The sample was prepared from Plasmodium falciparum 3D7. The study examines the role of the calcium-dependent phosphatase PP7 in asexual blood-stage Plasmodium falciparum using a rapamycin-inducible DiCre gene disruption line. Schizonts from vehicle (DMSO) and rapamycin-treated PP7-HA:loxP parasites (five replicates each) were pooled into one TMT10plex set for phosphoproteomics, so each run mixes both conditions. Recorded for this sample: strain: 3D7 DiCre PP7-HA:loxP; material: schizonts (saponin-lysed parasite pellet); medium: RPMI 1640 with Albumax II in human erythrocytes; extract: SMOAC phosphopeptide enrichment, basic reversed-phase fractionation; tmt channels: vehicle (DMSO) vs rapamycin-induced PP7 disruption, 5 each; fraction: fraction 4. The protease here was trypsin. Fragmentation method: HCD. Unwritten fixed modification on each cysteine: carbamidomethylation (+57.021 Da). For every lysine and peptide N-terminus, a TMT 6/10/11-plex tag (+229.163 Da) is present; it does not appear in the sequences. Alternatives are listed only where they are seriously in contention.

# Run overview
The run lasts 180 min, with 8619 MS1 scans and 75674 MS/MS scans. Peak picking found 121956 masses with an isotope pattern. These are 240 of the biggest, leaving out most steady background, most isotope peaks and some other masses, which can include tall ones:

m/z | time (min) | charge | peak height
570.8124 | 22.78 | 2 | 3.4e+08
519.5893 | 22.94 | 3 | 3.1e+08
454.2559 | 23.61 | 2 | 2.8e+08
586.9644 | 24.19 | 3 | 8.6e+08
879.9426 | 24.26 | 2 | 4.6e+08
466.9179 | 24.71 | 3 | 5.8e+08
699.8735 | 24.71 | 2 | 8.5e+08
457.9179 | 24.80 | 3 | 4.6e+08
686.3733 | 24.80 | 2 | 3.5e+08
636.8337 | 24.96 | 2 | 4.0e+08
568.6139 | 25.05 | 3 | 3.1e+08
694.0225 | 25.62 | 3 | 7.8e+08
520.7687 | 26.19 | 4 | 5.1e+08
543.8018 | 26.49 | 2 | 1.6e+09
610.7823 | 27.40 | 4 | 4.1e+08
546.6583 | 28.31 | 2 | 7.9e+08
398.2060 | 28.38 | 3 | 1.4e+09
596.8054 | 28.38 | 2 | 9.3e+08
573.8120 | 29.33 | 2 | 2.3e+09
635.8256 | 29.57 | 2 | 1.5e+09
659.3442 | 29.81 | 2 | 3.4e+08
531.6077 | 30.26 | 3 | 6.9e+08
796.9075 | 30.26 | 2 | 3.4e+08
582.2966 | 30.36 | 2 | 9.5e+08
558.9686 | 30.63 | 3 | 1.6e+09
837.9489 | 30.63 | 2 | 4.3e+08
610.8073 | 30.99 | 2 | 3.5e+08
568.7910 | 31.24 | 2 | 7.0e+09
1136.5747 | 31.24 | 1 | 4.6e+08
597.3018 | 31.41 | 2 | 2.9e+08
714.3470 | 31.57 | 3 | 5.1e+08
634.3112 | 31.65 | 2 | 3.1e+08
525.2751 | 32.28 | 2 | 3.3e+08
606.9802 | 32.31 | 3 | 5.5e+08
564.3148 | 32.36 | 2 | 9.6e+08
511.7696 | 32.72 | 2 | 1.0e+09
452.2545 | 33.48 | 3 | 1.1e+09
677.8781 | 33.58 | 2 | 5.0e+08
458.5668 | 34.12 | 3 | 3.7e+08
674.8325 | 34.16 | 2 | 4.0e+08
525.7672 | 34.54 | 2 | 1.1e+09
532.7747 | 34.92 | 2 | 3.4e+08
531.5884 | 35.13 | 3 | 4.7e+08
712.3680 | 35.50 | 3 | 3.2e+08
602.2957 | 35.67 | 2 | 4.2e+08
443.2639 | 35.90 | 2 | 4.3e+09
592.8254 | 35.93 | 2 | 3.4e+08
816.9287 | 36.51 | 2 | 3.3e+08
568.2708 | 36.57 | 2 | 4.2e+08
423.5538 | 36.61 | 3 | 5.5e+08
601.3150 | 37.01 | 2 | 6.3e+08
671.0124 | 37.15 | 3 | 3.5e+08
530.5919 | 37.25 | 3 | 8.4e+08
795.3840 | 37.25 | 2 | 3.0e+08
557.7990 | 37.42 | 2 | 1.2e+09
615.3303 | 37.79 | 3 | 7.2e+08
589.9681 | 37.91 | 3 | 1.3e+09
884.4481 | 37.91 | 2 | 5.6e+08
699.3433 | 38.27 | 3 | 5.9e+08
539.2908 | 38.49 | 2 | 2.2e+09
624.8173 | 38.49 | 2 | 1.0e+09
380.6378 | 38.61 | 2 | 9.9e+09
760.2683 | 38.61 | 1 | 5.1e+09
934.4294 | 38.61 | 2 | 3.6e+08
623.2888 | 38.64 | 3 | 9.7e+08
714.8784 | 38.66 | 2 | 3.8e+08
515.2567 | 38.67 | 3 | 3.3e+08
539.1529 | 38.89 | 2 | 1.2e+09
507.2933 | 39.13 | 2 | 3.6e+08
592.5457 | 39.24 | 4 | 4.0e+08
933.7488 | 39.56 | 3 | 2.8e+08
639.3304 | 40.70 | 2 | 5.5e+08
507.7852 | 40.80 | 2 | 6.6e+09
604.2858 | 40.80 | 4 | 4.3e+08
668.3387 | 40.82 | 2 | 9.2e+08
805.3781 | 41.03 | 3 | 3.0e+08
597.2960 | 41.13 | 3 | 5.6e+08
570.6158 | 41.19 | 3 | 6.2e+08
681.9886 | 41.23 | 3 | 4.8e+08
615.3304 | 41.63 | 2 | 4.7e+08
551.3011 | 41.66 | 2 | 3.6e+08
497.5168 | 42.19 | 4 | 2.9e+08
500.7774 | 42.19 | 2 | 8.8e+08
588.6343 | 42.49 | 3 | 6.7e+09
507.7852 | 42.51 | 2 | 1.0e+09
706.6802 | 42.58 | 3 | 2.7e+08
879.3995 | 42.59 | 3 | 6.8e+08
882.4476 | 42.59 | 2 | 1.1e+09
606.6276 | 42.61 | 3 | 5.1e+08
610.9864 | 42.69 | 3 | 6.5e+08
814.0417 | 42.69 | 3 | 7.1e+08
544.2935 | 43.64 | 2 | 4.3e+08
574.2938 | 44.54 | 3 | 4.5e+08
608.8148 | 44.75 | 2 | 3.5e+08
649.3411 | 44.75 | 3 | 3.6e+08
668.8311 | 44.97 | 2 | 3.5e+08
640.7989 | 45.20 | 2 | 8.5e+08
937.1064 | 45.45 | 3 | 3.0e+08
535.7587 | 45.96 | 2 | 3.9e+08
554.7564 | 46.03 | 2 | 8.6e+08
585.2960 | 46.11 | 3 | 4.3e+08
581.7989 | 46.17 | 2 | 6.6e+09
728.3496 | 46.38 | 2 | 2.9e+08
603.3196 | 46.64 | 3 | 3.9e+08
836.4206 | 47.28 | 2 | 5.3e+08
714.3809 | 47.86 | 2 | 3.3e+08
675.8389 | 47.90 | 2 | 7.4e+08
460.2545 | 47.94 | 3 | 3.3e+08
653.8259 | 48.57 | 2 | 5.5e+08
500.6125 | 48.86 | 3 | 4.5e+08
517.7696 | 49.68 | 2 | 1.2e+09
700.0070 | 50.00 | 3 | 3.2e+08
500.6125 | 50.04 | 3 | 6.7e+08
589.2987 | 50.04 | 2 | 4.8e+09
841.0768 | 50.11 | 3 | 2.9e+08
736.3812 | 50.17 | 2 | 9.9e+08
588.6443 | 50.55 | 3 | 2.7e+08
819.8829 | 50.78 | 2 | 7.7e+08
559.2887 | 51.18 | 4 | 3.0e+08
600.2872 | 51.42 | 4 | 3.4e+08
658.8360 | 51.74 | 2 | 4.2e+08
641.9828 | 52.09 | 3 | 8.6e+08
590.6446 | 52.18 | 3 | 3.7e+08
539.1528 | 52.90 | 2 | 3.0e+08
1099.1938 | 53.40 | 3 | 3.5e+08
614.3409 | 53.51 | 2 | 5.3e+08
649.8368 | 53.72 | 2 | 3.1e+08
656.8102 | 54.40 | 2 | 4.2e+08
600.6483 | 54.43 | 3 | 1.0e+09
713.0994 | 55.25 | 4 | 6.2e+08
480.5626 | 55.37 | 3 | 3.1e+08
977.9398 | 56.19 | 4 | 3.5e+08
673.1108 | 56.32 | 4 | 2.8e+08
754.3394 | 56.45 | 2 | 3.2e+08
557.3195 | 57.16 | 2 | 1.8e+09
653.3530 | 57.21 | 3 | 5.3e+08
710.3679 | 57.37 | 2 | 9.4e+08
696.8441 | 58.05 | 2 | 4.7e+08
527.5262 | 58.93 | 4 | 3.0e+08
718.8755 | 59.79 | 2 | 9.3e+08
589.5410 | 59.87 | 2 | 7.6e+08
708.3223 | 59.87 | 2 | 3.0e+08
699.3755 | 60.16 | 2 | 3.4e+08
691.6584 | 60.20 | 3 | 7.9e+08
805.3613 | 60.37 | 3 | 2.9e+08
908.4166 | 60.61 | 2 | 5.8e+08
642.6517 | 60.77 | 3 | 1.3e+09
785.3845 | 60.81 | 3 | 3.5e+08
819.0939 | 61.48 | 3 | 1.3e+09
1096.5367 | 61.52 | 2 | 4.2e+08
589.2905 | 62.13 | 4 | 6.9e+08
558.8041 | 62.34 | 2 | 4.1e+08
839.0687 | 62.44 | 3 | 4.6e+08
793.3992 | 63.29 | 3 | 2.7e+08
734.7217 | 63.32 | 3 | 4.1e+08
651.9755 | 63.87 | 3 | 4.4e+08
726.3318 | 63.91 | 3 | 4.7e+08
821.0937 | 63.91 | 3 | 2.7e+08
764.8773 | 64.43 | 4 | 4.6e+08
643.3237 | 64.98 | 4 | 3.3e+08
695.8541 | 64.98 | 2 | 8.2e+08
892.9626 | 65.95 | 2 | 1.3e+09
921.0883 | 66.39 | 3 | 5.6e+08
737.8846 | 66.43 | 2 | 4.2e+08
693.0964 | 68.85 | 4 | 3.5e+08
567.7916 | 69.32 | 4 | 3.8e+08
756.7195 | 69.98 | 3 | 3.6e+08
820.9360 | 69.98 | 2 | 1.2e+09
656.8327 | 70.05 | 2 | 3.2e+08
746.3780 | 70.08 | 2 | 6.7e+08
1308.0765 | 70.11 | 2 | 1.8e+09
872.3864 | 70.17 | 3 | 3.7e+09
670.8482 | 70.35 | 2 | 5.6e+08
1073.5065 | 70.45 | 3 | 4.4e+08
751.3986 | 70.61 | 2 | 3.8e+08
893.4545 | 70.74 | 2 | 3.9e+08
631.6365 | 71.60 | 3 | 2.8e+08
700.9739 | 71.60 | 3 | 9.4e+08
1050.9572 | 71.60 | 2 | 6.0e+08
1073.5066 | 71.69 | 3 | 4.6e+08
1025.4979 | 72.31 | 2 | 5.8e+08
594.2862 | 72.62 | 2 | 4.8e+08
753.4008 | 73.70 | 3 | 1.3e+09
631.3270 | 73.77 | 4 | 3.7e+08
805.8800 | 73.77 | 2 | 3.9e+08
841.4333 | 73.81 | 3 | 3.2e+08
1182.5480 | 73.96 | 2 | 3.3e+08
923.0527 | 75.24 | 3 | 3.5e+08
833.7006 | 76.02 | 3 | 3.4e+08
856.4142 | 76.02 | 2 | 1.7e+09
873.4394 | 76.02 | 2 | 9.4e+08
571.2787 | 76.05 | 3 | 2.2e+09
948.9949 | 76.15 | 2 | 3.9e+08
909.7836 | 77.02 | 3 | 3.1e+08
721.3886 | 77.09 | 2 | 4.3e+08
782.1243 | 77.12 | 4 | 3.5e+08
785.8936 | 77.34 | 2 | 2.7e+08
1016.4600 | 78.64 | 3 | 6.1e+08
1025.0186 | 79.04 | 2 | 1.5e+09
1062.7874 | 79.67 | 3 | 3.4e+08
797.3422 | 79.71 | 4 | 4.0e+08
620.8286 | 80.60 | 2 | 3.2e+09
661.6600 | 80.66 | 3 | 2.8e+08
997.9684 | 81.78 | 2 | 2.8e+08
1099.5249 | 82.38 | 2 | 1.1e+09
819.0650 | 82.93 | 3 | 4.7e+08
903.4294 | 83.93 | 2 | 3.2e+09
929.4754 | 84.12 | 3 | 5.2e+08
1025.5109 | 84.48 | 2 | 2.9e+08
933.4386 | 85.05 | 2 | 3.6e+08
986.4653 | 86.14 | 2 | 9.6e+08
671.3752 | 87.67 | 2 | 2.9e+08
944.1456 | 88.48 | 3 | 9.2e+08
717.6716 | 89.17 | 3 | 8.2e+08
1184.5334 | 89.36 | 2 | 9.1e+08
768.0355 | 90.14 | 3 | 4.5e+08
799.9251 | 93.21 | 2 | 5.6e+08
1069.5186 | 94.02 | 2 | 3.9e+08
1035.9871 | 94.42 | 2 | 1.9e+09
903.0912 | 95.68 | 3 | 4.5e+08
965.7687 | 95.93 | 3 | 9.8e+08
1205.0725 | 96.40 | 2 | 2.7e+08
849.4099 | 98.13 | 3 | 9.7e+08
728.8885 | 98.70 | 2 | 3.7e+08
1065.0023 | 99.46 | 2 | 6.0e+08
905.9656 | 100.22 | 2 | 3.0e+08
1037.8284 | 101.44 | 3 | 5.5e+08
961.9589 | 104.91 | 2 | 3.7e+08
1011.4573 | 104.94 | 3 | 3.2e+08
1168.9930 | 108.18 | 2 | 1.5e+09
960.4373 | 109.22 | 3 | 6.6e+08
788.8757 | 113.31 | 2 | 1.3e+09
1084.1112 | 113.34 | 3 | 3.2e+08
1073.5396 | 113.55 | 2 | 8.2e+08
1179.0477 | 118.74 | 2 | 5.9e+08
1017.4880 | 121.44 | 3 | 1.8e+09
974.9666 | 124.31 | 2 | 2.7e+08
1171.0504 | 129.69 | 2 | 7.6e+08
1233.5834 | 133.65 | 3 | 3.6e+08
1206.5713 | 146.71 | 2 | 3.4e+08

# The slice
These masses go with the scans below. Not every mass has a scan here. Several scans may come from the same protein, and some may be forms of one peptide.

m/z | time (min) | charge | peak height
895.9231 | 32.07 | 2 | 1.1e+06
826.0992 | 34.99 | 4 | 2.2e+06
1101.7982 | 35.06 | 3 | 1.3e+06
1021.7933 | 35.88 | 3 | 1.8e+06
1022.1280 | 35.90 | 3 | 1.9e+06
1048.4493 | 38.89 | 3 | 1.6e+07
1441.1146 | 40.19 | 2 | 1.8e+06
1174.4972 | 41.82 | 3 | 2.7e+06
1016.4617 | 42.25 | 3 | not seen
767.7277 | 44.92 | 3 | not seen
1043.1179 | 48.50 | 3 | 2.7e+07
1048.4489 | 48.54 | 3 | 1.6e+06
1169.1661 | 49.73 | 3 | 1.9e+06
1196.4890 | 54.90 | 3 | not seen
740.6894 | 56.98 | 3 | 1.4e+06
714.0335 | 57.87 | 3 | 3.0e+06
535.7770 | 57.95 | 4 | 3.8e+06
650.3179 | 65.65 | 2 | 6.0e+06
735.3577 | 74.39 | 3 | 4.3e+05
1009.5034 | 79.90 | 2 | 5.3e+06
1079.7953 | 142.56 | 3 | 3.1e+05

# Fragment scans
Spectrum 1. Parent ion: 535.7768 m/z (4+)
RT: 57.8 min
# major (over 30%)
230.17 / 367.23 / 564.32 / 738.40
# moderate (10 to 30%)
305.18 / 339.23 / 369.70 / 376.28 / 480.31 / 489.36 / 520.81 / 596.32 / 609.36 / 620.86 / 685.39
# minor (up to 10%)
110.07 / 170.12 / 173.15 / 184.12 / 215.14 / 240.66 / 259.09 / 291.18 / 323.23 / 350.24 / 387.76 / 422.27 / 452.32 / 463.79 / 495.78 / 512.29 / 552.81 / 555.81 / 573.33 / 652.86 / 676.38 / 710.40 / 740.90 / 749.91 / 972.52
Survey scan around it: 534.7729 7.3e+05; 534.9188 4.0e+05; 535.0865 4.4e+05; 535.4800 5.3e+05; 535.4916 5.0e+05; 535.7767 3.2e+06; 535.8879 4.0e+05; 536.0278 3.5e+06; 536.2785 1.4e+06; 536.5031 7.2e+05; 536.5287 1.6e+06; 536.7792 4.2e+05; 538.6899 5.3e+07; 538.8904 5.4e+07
Annotation:
367.23 b1
230.17 tag ion
738.40 b4
609.36 b3
480.31 b2
305.18 b3++
596.32 y8-H3PO4++
376.28 y1
369.70 b4++
339.23 a1
489.36 y2
387.76 y4++
710.40 a4
323.23 y3++
422.27 y5-H3PO4++
184.12 b1++
552.81 y7-H3PO4++
110.07 imm H
652.86 y9-H3PO4++
495.78 y6-H3PO4++
452.32 a2
240.66 b2++
259.09 internal-EE
Proposed peptide: HLEEISNM[Oxidation]S[Phospho]ERIK (confident, 99%)
Protein: Vacuolar protein sorting-associated protein 46, putative (PF3D7_0906100, Q8I388)

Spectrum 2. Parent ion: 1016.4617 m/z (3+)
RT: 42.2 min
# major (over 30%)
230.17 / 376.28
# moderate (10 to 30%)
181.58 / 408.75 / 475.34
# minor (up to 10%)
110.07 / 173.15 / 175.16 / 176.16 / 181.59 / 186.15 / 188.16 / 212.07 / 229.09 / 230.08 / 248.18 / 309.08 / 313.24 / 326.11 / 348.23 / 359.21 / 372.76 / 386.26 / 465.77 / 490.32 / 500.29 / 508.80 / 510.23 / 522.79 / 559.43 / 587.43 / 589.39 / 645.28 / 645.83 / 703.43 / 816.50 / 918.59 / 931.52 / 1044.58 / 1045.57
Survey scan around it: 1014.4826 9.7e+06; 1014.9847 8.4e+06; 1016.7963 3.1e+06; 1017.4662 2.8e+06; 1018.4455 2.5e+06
Annotation:
230.17 tag ion
376.28 y1
408.75 b3++
475.34 y2
816.50 b3
522.79 b5++
589.39 y3
703.43 y4
587.43 b1
645.83 b7++
465.77 b4++
1045.57 b5 M+1
1044.58 b5
931.52 y6
559.43 a1
Proposed peptide: KNDNNMDNDSS[Phospho]DNNNNNNVK (tentative, 50%); else KNDNNMDNDS[Phospho]SDNNNNNNVK (tentative, 50%)
The peaks do not settle the modification site.
Protein: Phosphoinositide phospholipase C (PF3D7_1013500, Q8IJR0)

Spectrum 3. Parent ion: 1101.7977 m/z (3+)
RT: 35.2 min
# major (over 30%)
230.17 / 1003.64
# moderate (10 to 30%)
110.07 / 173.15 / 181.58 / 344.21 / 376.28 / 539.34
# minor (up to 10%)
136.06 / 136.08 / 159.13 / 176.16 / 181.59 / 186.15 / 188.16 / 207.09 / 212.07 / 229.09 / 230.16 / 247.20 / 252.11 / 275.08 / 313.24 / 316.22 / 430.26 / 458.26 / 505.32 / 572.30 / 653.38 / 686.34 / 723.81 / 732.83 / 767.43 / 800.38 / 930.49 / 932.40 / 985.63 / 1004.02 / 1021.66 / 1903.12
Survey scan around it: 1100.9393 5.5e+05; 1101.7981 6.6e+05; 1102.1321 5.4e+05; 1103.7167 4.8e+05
Annotation:
230.17 tag ion
376.28 y1
110.07 imm H
344.21 b1
539.34 y2
653.38 y3
136.08 imm Y
800.38 b5
572.30 b3
767.43 y4
458.26 b2
930.49 y5
686.34 b4
316.22 a1
430.26 a2
723.81 b10-NH3++
Proposed peptide: NNNNNYRNDDS[Phospho]ESNHNCYNNYK with an M+2 precursor (doubtful, 30%); else NNNNNYRNDDSES[Phospho]NHNCYNNYK with an M+2 precursor (doubtful, 25%); else NNNNNY[Phospho]RNDDSESNHNCYNNYK with an M+2 precursor (doubtful, 25%); else NNNNNYRN[Deamidated]DDS[Phospho]ESNHNCYNNYK with an M+1 precursor (doubtful, 5%)
Protein: Inner centromere protein ARK-binding domain-containing protein (PF3D7_1328000, A0A5K1K950)

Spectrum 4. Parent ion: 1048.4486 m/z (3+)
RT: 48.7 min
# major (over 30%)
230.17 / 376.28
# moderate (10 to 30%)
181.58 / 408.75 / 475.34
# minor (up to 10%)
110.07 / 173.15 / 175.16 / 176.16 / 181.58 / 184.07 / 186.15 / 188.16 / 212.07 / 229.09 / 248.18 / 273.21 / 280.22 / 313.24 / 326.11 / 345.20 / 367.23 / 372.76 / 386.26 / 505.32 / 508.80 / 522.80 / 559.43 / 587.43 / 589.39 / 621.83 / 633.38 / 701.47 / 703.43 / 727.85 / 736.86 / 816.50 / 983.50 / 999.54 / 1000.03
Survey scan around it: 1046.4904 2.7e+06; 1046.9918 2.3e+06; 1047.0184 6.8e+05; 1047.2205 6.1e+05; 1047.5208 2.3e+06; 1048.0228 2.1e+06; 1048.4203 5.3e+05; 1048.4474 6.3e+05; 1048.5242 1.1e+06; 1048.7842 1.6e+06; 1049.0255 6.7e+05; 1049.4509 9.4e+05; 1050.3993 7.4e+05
Annotation:
230.17 tag ion
376.28 y1
408.75 b3++
475.34 y2
587.43 b1
816.50 b3
522.80 b5++
589.39 y3
703.43 y4
701.47 b2
559.43 a1
Proposed peptide: KNDNNM[Oxidation]DNDS[Phospho]S[Phospho]DNNNNNNVK (fairly confident, 90%)
Protein: Phosphoinositide phospholipase C (PF3D7_1013500, Q8IJR0)

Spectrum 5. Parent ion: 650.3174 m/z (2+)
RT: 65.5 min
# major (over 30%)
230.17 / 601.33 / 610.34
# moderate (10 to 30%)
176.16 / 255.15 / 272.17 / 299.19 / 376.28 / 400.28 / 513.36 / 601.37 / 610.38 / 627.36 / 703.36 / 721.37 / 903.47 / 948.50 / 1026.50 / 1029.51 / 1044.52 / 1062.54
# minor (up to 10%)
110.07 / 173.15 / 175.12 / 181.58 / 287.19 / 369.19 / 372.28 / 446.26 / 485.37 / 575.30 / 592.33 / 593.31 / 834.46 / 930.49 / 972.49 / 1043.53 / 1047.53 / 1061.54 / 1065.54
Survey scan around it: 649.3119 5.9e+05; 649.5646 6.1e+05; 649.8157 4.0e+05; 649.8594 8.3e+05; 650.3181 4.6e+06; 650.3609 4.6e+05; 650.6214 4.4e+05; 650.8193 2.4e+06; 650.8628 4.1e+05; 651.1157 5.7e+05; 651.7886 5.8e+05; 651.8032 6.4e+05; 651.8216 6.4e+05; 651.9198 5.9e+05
Annotation:
610.34 y5-NH3
230.17 tag ion
601.33 precursor-H3PO4++
255.15 y2-NH3
272.17 y2
627.36 y5
703.36 b4-H3PO4
903.47 y7
369.19 y3-NH3
930.49 b6-H3PO4
175.12 y1
446.26 b2-H3PO4
575.30 b3-H3PO4
Proposed peptide: S[Phospho]FEQLNPR (confident, 99%)
Protein: 26S proteasome regulatory subunit RPN11, putative (PF3D7_1368100, Q8ID28)

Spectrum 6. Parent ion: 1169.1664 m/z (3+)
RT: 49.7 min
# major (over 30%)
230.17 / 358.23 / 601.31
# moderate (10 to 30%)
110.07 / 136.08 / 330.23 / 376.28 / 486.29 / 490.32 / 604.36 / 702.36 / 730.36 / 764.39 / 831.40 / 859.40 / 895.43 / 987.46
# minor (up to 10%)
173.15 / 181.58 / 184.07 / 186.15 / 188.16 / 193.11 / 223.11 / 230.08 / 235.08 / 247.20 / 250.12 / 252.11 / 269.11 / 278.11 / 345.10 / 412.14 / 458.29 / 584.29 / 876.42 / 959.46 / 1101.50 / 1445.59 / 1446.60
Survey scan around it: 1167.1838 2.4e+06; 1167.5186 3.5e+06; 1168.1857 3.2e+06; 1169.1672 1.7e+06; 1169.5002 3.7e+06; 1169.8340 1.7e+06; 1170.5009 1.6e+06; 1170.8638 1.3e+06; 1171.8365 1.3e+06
Annotation:
230.17 tag ion
601.31 b3
358.23 b1
859.40 b5
730.36 b4
110.07 imm H
376.28 y1
486.29 b2
330.23 a1
136.08 imm Y
764.39 y4
987.46 b6
831.40 a5
895.43 y5
490.32 y2
604.36 y3
702.36 a4
1446.60 b10 M+1
278.11 internal-YN
1445.59 b10
458.29 a2
252.11 internal-NH
1101.50 b7
269.11 internal-HM
250.12 internal-YN-CO
959.46 a6
345.10 internal-NDD
412.14 internal-CNH
584.29 b3-NH3
230.08 internal-ND
Proposed peptide: QQDEEQNNDDINSYNYCNHMCNNK (confident, 99%)
Protein: Insulinase, putative (PF3D7_1118300, Q8III5)

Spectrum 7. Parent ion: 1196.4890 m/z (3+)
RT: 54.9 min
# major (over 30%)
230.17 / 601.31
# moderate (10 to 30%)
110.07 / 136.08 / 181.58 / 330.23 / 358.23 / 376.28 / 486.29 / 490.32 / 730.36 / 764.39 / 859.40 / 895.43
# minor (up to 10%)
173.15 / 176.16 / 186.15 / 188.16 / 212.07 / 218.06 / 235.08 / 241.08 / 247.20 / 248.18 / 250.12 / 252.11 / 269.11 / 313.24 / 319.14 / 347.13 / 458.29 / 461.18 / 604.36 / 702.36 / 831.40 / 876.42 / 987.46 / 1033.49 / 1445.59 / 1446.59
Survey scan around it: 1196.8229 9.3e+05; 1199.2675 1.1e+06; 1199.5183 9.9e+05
Annotation:
230.17 tag ion
601.31 b3
358.23 b1
110.07 imm H
730.36 b4
376.28 y1
764.39 y4
486.29 b2
859.40 b5
330.23 a1
895.43 y5
136.08 imm Y
490.32 y2
604.36 y3
987.46 b6
831.40 a5
1446.59 b10 M+1
269.11 internal-HM
702.36 a4
252.11 internal-NH
1445.59 b10
458.29 a2
Proposed peptide: QQDEEQNNDDINSYNY[Phospho]CNHMCNNK with an M+2 precursor (doubtful, 35%); else QQDEEQNNDDINS[Phospho]YNYCNHMCNNK with an M+2 precursor (doubtful, 30%); else QQDEEQNNDDINSY[Phospho]NYCNHMCNNK with an M+2 precursor (doubtful, 25%)
The peaks do not settle the modification site.
Protein: Insulinase, putative (PF3D7_1118300, Q8III5)

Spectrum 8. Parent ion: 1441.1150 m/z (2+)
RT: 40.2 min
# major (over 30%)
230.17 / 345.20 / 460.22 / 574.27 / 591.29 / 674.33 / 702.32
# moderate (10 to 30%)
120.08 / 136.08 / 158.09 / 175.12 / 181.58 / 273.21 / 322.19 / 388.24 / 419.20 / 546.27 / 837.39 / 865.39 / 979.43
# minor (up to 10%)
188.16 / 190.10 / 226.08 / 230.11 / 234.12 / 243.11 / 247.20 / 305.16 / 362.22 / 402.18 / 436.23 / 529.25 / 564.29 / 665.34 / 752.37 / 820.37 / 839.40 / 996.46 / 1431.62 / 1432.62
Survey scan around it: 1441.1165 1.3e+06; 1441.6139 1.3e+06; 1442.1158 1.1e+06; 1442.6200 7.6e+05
Annotation:
460.22 b2
702.32 b4
230.17 tag ion
345.20 b1
574.27 b3
674.33 a4
175.12 y1
837.39 a5
546.27 a3
979.43 b6
865.39 b5
158.09 y1-NH3
419.20 y3-NH3
120.08 imm F
136.08 imm Y
322.19 y2
839.40 y7
305.16 y2-NH3
243.11 internal-NQ
230.11 internal-TQ
1432.62 y12 M+1
564.29 y4
752.37 y6
1431.62 y12
665.34 y5
436.23 y3
Proposed peptide: DDNQYNQNNDNYSNNSSTQNFR (confident, 99%)
Protein: Insulinase, putative (PF3D7_1118300, Q8III5)

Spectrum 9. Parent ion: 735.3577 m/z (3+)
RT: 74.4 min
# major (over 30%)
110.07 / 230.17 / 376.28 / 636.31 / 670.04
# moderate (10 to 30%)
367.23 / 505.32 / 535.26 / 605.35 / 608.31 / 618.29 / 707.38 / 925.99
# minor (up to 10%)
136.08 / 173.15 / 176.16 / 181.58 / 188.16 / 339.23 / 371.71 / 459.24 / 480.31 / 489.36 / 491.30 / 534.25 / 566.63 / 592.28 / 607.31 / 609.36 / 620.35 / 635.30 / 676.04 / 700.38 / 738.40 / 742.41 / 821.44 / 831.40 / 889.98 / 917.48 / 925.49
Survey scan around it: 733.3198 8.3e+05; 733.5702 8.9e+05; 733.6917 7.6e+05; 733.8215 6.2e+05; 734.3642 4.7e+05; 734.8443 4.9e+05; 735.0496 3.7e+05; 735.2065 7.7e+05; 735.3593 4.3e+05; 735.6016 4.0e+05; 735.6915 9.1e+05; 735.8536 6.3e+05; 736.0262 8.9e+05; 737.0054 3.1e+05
Against scan 1, this peptide measures about 63.97 Da heavier. Recurring here: scan 1's b1, b2, b3, b4, y1 and y2.
Annotation:
230.17 tag ion
376.28 y1
110.07 imm H
367.23 b1
489.36 y2
480.31 b2
738.40 b4
339.23 a1
609.36 b3
Proposed peptide: HLEEIS[Phospho]NMS[Phospho]ERIK (confident, 99%)
Protein: Vacuolar protein sorting-associated protein 46, putative (PF3D7_0906100, Q8I388)

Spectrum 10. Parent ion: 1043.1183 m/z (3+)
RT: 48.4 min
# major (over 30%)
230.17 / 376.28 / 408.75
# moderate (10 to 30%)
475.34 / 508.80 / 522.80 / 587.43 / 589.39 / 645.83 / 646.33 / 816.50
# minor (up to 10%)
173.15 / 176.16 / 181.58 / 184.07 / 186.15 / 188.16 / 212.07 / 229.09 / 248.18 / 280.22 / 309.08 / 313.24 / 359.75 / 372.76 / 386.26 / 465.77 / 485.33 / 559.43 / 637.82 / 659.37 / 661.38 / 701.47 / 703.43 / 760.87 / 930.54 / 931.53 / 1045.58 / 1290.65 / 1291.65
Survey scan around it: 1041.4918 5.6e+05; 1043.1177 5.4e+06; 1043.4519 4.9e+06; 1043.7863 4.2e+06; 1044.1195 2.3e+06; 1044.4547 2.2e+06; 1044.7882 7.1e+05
Relative to scan 4, this peptide measures about 15.99 Da lighter. The peaks in common include that scan's b2, b3, b3++, b5++, y1, y2, y3 and y4.
Annotation:
230.17 tag ion
376.28 y1
408.75 b3++
475.34 y2
522.80 b5++
589.39 y3
646.33 b7++ M+1
816.50 b3
645.83 b7++
587.43 b1
703.43 y4
229.09 internal-NN
465.77 b4++
559.43 a1
1291.65 b7 M+1
701.47 b2
1290.65 b7
930.54 b4
637.82 y9++
Proposed peptide: KNDNNMDNDS[Phospho]S[Phospho]DNNNNNNVK (confident, 99%)
Protein: Phosphoinositide phospholipase C (PF3D7_1013500, Q8IJR0)

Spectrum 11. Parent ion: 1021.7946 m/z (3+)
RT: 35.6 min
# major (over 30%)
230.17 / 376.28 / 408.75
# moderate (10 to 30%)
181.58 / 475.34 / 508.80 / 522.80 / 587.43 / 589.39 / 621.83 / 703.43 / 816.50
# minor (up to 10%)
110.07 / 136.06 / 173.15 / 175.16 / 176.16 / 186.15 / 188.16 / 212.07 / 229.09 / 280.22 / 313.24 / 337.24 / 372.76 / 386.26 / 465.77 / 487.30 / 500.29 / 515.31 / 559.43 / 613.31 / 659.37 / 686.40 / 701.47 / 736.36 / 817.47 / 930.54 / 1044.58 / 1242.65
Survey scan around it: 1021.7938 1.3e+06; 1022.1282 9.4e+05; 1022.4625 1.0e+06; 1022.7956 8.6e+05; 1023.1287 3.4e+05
Annotation:
230.17 tag ion
376.28 y1
408.75 b3++
475.34 y2
816.50 b3
589.39 y3
522.80 b5++
703.43 y4
587.43 b1
1044.58 b5
229.09 internal-NN
559.43 a1
817.47 y5
1242.65 b7-CH4SO
686.40 y4-NH3
465.77 b4++
930.54 b4
701.47 b2
Proposed peptide: KNDNNM[Oxidation]DNDSS[Phospho]DNNNNNNVK (tentative, 50%); else KNDNNM[Oxidation]DNDS[Phospho]SDNNNNNNVK (tentative, 50%)
The peaks do not settle the modification site.
Protein: Phosphoinositide phospholipase C (PF3D7_1013500, Q8IJR0)

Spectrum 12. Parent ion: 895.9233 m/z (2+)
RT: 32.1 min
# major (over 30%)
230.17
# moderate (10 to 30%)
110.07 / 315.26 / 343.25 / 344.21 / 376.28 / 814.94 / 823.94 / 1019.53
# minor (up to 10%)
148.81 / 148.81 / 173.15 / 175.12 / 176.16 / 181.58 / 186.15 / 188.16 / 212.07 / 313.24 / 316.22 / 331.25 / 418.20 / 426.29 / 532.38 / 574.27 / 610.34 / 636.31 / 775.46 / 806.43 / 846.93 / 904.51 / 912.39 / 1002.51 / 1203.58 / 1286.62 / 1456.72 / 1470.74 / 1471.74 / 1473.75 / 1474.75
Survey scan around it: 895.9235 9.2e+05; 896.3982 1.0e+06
Annotation:
230.17 tag ion
315.26 a1
376.28 y1
1019.53 y6
343.25 b1
904.51 y5
532.38 y2
1203.58 y8-H3PO4
1002.51 y6-NH3
775.46 y4
426.29 b2-CH4SO
846.93 precursor-H3PO4++
Proposed peptide: IM[Oxidation]S[Phospho]DDENERK (confident, 99%)
Protein: Phosphoinositide phospholipase C (PF3D7_1013500, Q8IJR0)

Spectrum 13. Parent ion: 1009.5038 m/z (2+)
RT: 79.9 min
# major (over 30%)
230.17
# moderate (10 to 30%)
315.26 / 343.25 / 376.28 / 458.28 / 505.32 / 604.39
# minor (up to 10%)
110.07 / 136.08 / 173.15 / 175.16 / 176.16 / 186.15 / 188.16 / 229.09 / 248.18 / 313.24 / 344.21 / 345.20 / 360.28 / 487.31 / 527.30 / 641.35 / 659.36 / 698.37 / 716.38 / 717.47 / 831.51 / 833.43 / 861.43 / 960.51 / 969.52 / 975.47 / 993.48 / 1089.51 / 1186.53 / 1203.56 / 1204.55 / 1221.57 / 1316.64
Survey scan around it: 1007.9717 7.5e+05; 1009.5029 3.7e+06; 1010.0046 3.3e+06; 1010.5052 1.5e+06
Annotation:
230.17 tag ion
376.28 y1
458.28 b2
505.32 y2
315.26 a1
604.39 y3
343.25 b1
1203.56 b9-H3PO4
527.30 b3-H3PO4
960.51 precursor-H3PO4++
698.37 b5-H3PO4
136.08 imm Y
641.35 b4-H3PO4
861.43 b6-H3PO4
975.47 b7-H3PO4
1089.51 b8-H3PO4
717.47 y4
229.09 internal-NN
831.51 y5
487.31 y2-H2O
1316.64 b10-H3PO4
Proposed peptide: IDS[Phospho]NGYNNNIVEK (confident, 99%)
Protein: Phosphoinositide phospholipase C (PF3D7_1013500, Q8IJR0)

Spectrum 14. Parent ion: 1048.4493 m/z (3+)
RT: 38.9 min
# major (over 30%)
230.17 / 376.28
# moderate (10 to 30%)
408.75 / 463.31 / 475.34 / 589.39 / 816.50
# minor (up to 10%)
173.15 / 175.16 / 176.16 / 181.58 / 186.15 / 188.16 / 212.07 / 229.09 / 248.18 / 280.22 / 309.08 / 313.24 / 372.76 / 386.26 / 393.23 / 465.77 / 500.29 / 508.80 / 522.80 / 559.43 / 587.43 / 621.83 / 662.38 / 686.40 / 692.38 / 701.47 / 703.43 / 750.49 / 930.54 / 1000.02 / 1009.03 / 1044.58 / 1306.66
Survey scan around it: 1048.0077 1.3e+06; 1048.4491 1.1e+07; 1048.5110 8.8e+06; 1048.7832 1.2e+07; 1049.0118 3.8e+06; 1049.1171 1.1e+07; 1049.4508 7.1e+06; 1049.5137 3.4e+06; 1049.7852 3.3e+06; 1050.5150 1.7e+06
The same precursor as scan 4, but 10 min earlier. Recurring here: scan 4's b2, b3, b3++, b5++, y1, y2, y3 and y4.
Annotation:
230.17 tag ion
376.28 y1
408.75 b3++
475.34 y2
816.50 b3
589.39 y3
587.43 b1
522.80 b5++
703.43 y4
1044.58 b5
465.77 b4++
930.54 b4
701.47 b2
559.43 a1
686.40 y4-NH3
Proposed peptide: KNDNNM[Oxidation]DNDS[Phospho]S[Phospho]DNNNNNNVK (confident, 99%)
Protein: Phosphoinositide phospholipase C (PF3D7_1013500, Q8IJR0)

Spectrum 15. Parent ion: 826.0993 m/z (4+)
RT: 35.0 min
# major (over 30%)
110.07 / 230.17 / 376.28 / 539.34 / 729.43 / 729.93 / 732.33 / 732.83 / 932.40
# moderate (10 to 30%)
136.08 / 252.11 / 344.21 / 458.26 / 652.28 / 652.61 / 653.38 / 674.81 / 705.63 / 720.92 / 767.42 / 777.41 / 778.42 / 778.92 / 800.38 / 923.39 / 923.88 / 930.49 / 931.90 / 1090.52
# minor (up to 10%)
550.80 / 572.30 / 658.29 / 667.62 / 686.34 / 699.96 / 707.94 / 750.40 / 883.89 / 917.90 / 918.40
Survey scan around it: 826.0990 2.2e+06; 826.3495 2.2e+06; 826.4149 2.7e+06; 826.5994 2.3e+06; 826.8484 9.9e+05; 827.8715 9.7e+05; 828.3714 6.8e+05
Annotation:
230.17 tag ion
110.07 imm H
376.28 y1
932.40 b14-H3PO4++ M+1
732.83 b10++ M+1
732.33 b10++
539.34 y2
931.90 b14-H3PO4++
767.42 y4
653.38 y3
674.81 b9++
136.08 imm Y
930.49 y5
800.38 b5
252.11 internal-NH
344.21 b1
458.26 b2
1090.52 y6
750.40 y4-NH3
572.30 b3
686.34 b4
Proposed peptide: NNNNNYRNDDSES[Phospho]NHNCYNNYK (tentative, 60%); else NNNNNYRNDDS[Phospho]ESNHNCYNNYK (tentative, 40%)
The peaks do not settle the modification site.
Protein: Inner centromere protein ARK-binding domain-containing protein (PF3D7_1328000, A0A5K1K950)

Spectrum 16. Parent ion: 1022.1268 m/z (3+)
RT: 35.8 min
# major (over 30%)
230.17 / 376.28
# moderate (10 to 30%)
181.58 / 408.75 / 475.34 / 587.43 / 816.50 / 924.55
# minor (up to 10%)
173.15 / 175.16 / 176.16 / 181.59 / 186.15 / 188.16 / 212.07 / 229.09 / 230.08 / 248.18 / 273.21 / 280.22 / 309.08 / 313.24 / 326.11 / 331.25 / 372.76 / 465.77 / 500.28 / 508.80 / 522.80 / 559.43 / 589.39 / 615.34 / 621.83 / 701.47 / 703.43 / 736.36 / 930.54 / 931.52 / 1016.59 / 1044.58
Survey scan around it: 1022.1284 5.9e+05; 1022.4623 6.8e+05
Annotation:
230.17 tag ion
376.28 y1
408.75 b3++
475.34 y2
587.43 b1
816.50 b3
589.39 y3
522.80 b5++
703.43 y4
1044.58 b5
465.77 b4++
930.54 b4
559.43 a1
1016.59 a5
701.47 b2
931.52 y6
Proposed peptide: KNDNNM[Oxidation]DNDS[Phospho]SDNNNNNNVK with an M+1 precursor (tentative, 45%); else KNDNNM[Oxidation]DNDSS[Phospho]DNNNNNNVK with an M+1 precursor (tentative, 45%)
The peaks do not settle the modification site.
Protein: Phosphoinositide phospholipase C (PF3D7_1013500, Q8IJR0)

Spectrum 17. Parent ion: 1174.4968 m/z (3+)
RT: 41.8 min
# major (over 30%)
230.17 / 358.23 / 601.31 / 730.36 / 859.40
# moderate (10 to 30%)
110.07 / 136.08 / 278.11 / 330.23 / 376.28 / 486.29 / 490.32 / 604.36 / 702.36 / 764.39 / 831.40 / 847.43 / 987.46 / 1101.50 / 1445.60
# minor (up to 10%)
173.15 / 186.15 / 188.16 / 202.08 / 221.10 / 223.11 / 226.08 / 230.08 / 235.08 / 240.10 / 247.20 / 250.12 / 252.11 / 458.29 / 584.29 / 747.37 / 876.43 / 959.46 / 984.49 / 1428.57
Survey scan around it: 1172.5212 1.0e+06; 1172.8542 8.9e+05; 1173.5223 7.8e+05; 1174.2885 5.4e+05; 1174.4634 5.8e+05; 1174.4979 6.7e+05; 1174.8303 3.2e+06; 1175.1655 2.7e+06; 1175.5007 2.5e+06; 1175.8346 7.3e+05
Compared with scan 6, this peptide measures about 15.99 Da heavier. Recurring here: scan 6's b5, b6, b7, b10, y1, y2, y3 and y4.
Annotation:
230.17 tag ion
601.31 b3
358.23 b1
730.36 b4
859.40 b5
110.07 imm H
847.43 y5-CH4SO
486.29 b2
764.39 y4
831.40 a5
376.28 y1
330.23 a1
987.46 b6
136.08 imm Y
604.36 y3
490.32 y2
1445.60 b10
702.36 a4
278.11 internal-YN
1101.50 b7
959.46 a6
984.49 y6-CH4SO
252.11 internal-NH
584.29 b3-NH3
458.29 a2
202.08 internal-NS
1428.57 b10-NH3
230.08 internal-ND
747.37 y4-NH3
250.12 internal-YN-CO
Proposed peptide: QQDEEQNNDDINSYNYCNHM[Oxidation]CNNK (confident, 99%)
Protein: Insulinase, putative (PF3D7_1118300, Q8III5)

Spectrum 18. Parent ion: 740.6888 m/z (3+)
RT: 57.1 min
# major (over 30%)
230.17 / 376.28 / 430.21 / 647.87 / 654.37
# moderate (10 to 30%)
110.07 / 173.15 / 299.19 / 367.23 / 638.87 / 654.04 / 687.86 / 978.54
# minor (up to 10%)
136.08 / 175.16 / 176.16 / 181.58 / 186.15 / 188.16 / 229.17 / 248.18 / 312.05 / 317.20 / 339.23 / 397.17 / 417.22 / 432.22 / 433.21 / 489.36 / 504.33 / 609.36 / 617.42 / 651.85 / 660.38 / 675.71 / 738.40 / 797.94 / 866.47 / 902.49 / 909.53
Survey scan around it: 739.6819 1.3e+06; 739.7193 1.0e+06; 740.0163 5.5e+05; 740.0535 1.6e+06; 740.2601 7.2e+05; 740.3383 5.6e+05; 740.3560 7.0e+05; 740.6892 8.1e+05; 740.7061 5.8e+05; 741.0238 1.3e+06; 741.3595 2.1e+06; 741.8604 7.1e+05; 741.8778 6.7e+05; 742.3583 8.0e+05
Against scan 1, the neutral mass is about 79.97 Da heavier. Recurring here: scan 1's b1, b3, b4, y1 and y2.
Annotation:
230.17 tag ion
376.28 y1
110.07 imm H
367.23 b1
489.36 y2
738.40 b4
609.36 b3
339.23 a1
Proposed peptide: HLEEIS[Phospho]NM[Oxidation]S[Phospho]ERIK (fairly confident, 90%)
Protein: Vacuolar protein sorting-associated protein 46, putative (PF3D7_0906100, Q8I388)

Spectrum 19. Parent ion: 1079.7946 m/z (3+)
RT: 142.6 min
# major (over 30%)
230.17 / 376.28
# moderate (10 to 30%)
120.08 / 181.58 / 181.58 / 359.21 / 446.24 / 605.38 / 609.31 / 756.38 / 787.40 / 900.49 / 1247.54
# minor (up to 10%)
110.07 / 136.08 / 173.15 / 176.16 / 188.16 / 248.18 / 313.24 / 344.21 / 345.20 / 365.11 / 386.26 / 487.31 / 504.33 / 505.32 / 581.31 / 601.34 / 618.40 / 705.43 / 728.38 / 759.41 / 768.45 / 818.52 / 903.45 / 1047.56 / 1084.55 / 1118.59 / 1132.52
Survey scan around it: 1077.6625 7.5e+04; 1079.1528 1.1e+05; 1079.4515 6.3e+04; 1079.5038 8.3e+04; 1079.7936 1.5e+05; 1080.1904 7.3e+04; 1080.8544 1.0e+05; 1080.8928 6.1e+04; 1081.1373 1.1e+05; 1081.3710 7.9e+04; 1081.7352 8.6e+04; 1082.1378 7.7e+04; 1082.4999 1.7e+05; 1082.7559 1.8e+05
Annotation: none made
Proposed peptide: unassigned

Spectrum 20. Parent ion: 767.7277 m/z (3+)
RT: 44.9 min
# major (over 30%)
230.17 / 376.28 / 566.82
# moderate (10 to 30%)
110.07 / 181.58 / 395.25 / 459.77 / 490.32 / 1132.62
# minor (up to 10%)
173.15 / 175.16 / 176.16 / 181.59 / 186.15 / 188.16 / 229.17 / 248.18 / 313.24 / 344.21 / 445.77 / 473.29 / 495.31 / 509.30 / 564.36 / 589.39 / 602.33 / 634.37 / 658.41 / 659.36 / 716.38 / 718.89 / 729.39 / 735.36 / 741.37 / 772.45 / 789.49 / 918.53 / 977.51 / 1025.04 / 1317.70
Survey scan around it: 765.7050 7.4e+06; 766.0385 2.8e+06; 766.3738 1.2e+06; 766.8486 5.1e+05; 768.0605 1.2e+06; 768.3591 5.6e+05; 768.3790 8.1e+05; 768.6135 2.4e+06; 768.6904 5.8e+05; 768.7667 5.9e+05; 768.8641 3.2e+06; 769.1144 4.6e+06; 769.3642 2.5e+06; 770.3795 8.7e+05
Annotation:
230.17 tag ion
566.82 b6++
376.28 y1
395.25 b3++
490.32 y2
459.77 b4++
1132.62 b6
589.39 y3
659.36 b8++
658.41 y4-H3PO4
602.33 b7++
716.38 b9++
473.29 y2-NH3
789.49 b3
918.53 b4
509.30 b5++
1317.70 b8
Proposed peptide: SKDEVDANNNS[Phospho]VNK (confident, 99%)
Protein: Inner centromere protein ARK-binding domain-containing protein (PF3D7_1328000, A0A5K1K950)

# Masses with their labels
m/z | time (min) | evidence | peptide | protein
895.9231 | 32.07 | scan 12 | IM[Oxidation]S[Phospho]DDENERK | Phosphoinositide phospholipase C (Q8IJR0)
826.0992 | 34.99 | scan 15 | NNNNNYRNDDSES[Phospho]NHNCYNNYK (site uncertain) | Inner centromere protein ARK-binding domain-containing protein (A0A5K1K950)
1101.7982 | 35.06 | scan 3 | NNNNNYRNDDS[Phospho]ESNHNCYNNYK with an M+2 precursor (modification uncertain) | Inner centromere protein ARK-binding domain-containing protein (A0A5K1K950)
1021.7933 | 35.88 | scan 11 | KNDNNM[Oxidation]DNDSS[Phospho]DNNNNNNVK (site uncertain) | Phosphoinositide phospholipase C (Q8IJR0)
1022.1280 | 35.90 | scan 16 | KNDNNM[Oxidation]DNDS[Phospho]SDNNNNNNVK with an M+1 precursor (site uncertain) | Phosphoinositide phospholipase C (Q8IJR0)
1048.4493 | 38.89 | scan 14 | KNDNNM[Oxidation]DNDS[Phospho]S[Phospho]DNNNNNNVK | Phosphoinositide phospholipase C (Q8IJR0)
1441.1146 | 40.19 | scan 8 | DDNQYNQNNDNYSNNSSTQNFR | Insulinase, putative (Q8III5)
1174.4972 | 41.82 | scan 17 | QQDEEQNNDDINSYNYCNHM[Oxidation]CNNK | Insulinase, putative (Q8III5)
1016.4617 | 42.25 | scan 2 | KNDNNMDNDSS[Phospho]DNNNNNNVK (site uncertain) | Phosphoinositide phospholipase C (Q8IJR0)
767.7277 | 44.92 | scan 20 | SKDEVDANNNS[Phospho]VNK | Inner centromere protein ARK-binding domain-containing protein (A0A5K1K950)
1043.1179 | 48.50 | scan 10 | KNDNNMDNDS[Phospho]S[Phospho]DNNNNNNVK | Phosphoinositide phospholipase C (Q8IJR0)
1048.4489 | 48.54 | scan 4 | KNDNNM[Oxidation]DNDS[Phospho]S[Phospho]DNNNNNNVK | Phosphoinositide phospholipase C (Q8IJR0)
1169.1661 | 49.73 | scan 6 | QQDEEQNNDDINSYNYCNHMCNNK | Insulinase, putative (Q8III5)
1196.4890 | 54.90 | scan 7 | QQDEEQNNDDINSYNY[Phospho]CNHMCNNK with an M+2 precursor (site uncertain) | Insulinase, putative (Q8III5)
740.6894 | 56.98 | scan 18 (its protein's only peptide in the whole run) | HLEEIS[Phospho]NM[Oxidation]S[Phospho]ERIK | Vacuolar protein sorting-associated protein 46, putative (Q8I388) (rests on one peptide)
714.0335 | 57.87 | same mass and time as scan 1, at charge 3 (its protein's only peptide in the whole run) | HLEEISNM[Oxidation]S[Phospho]ERIK | Vacuolar protein sorting-associated protein 46, putative (Q8I388) (rests on one peptide)
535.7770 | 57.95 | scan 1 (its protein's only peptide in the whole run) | HLEEISNM[Oxidation]S[Phospho]ERIK | Vacuolar protein sorting-associated protein 46, putative (Q8I388) (rests on one peptide)
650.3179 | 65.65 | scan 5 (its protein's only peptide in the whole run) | S[Phospho]FEQLNPR | 26S proteasome regulatory subunit RPN11, putative (Q8ID28) (rests on one peptide)
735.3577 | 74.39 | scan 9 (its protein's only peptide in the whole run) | HLEEIS[Phospho]NMS[Phospho]ERIK | Vacuolar protein sorting-associated protein 46, putative (Q8I388) (rests on one peptide)
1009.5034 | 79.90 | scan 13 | IDS[Phospho]NGYNNNIVEK | Phosphoinositide phospholipase C (Q8IJR0)
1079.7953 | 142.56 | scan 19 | no label | -

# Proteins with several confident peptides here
- Scans 2, 4, 10, 11, 12, 13, 14 and 16: 3 peptides of Phosphoinositide phospholipase C (PF3D7_1013500, Q8IJR0). These scans cover residues 7-19, 28-37 and 912-931 of its 1385 residues.
- Scans 3, 15 and 20: 2 peptides of Inner centromere protein ARK-binding domain-containing protein (PF3D7_1328000, A0A5K1K950). These scans cover residues 1490-1503 and 1904-1925 of its 2213 residues.
- Scans 6, 7, 8 and 17: 2 peptides of Insulinase, putative (PF3D7_1118300, Q8III5). These scans cover residues 707-728 and 1082-1105 of its 1488 residues.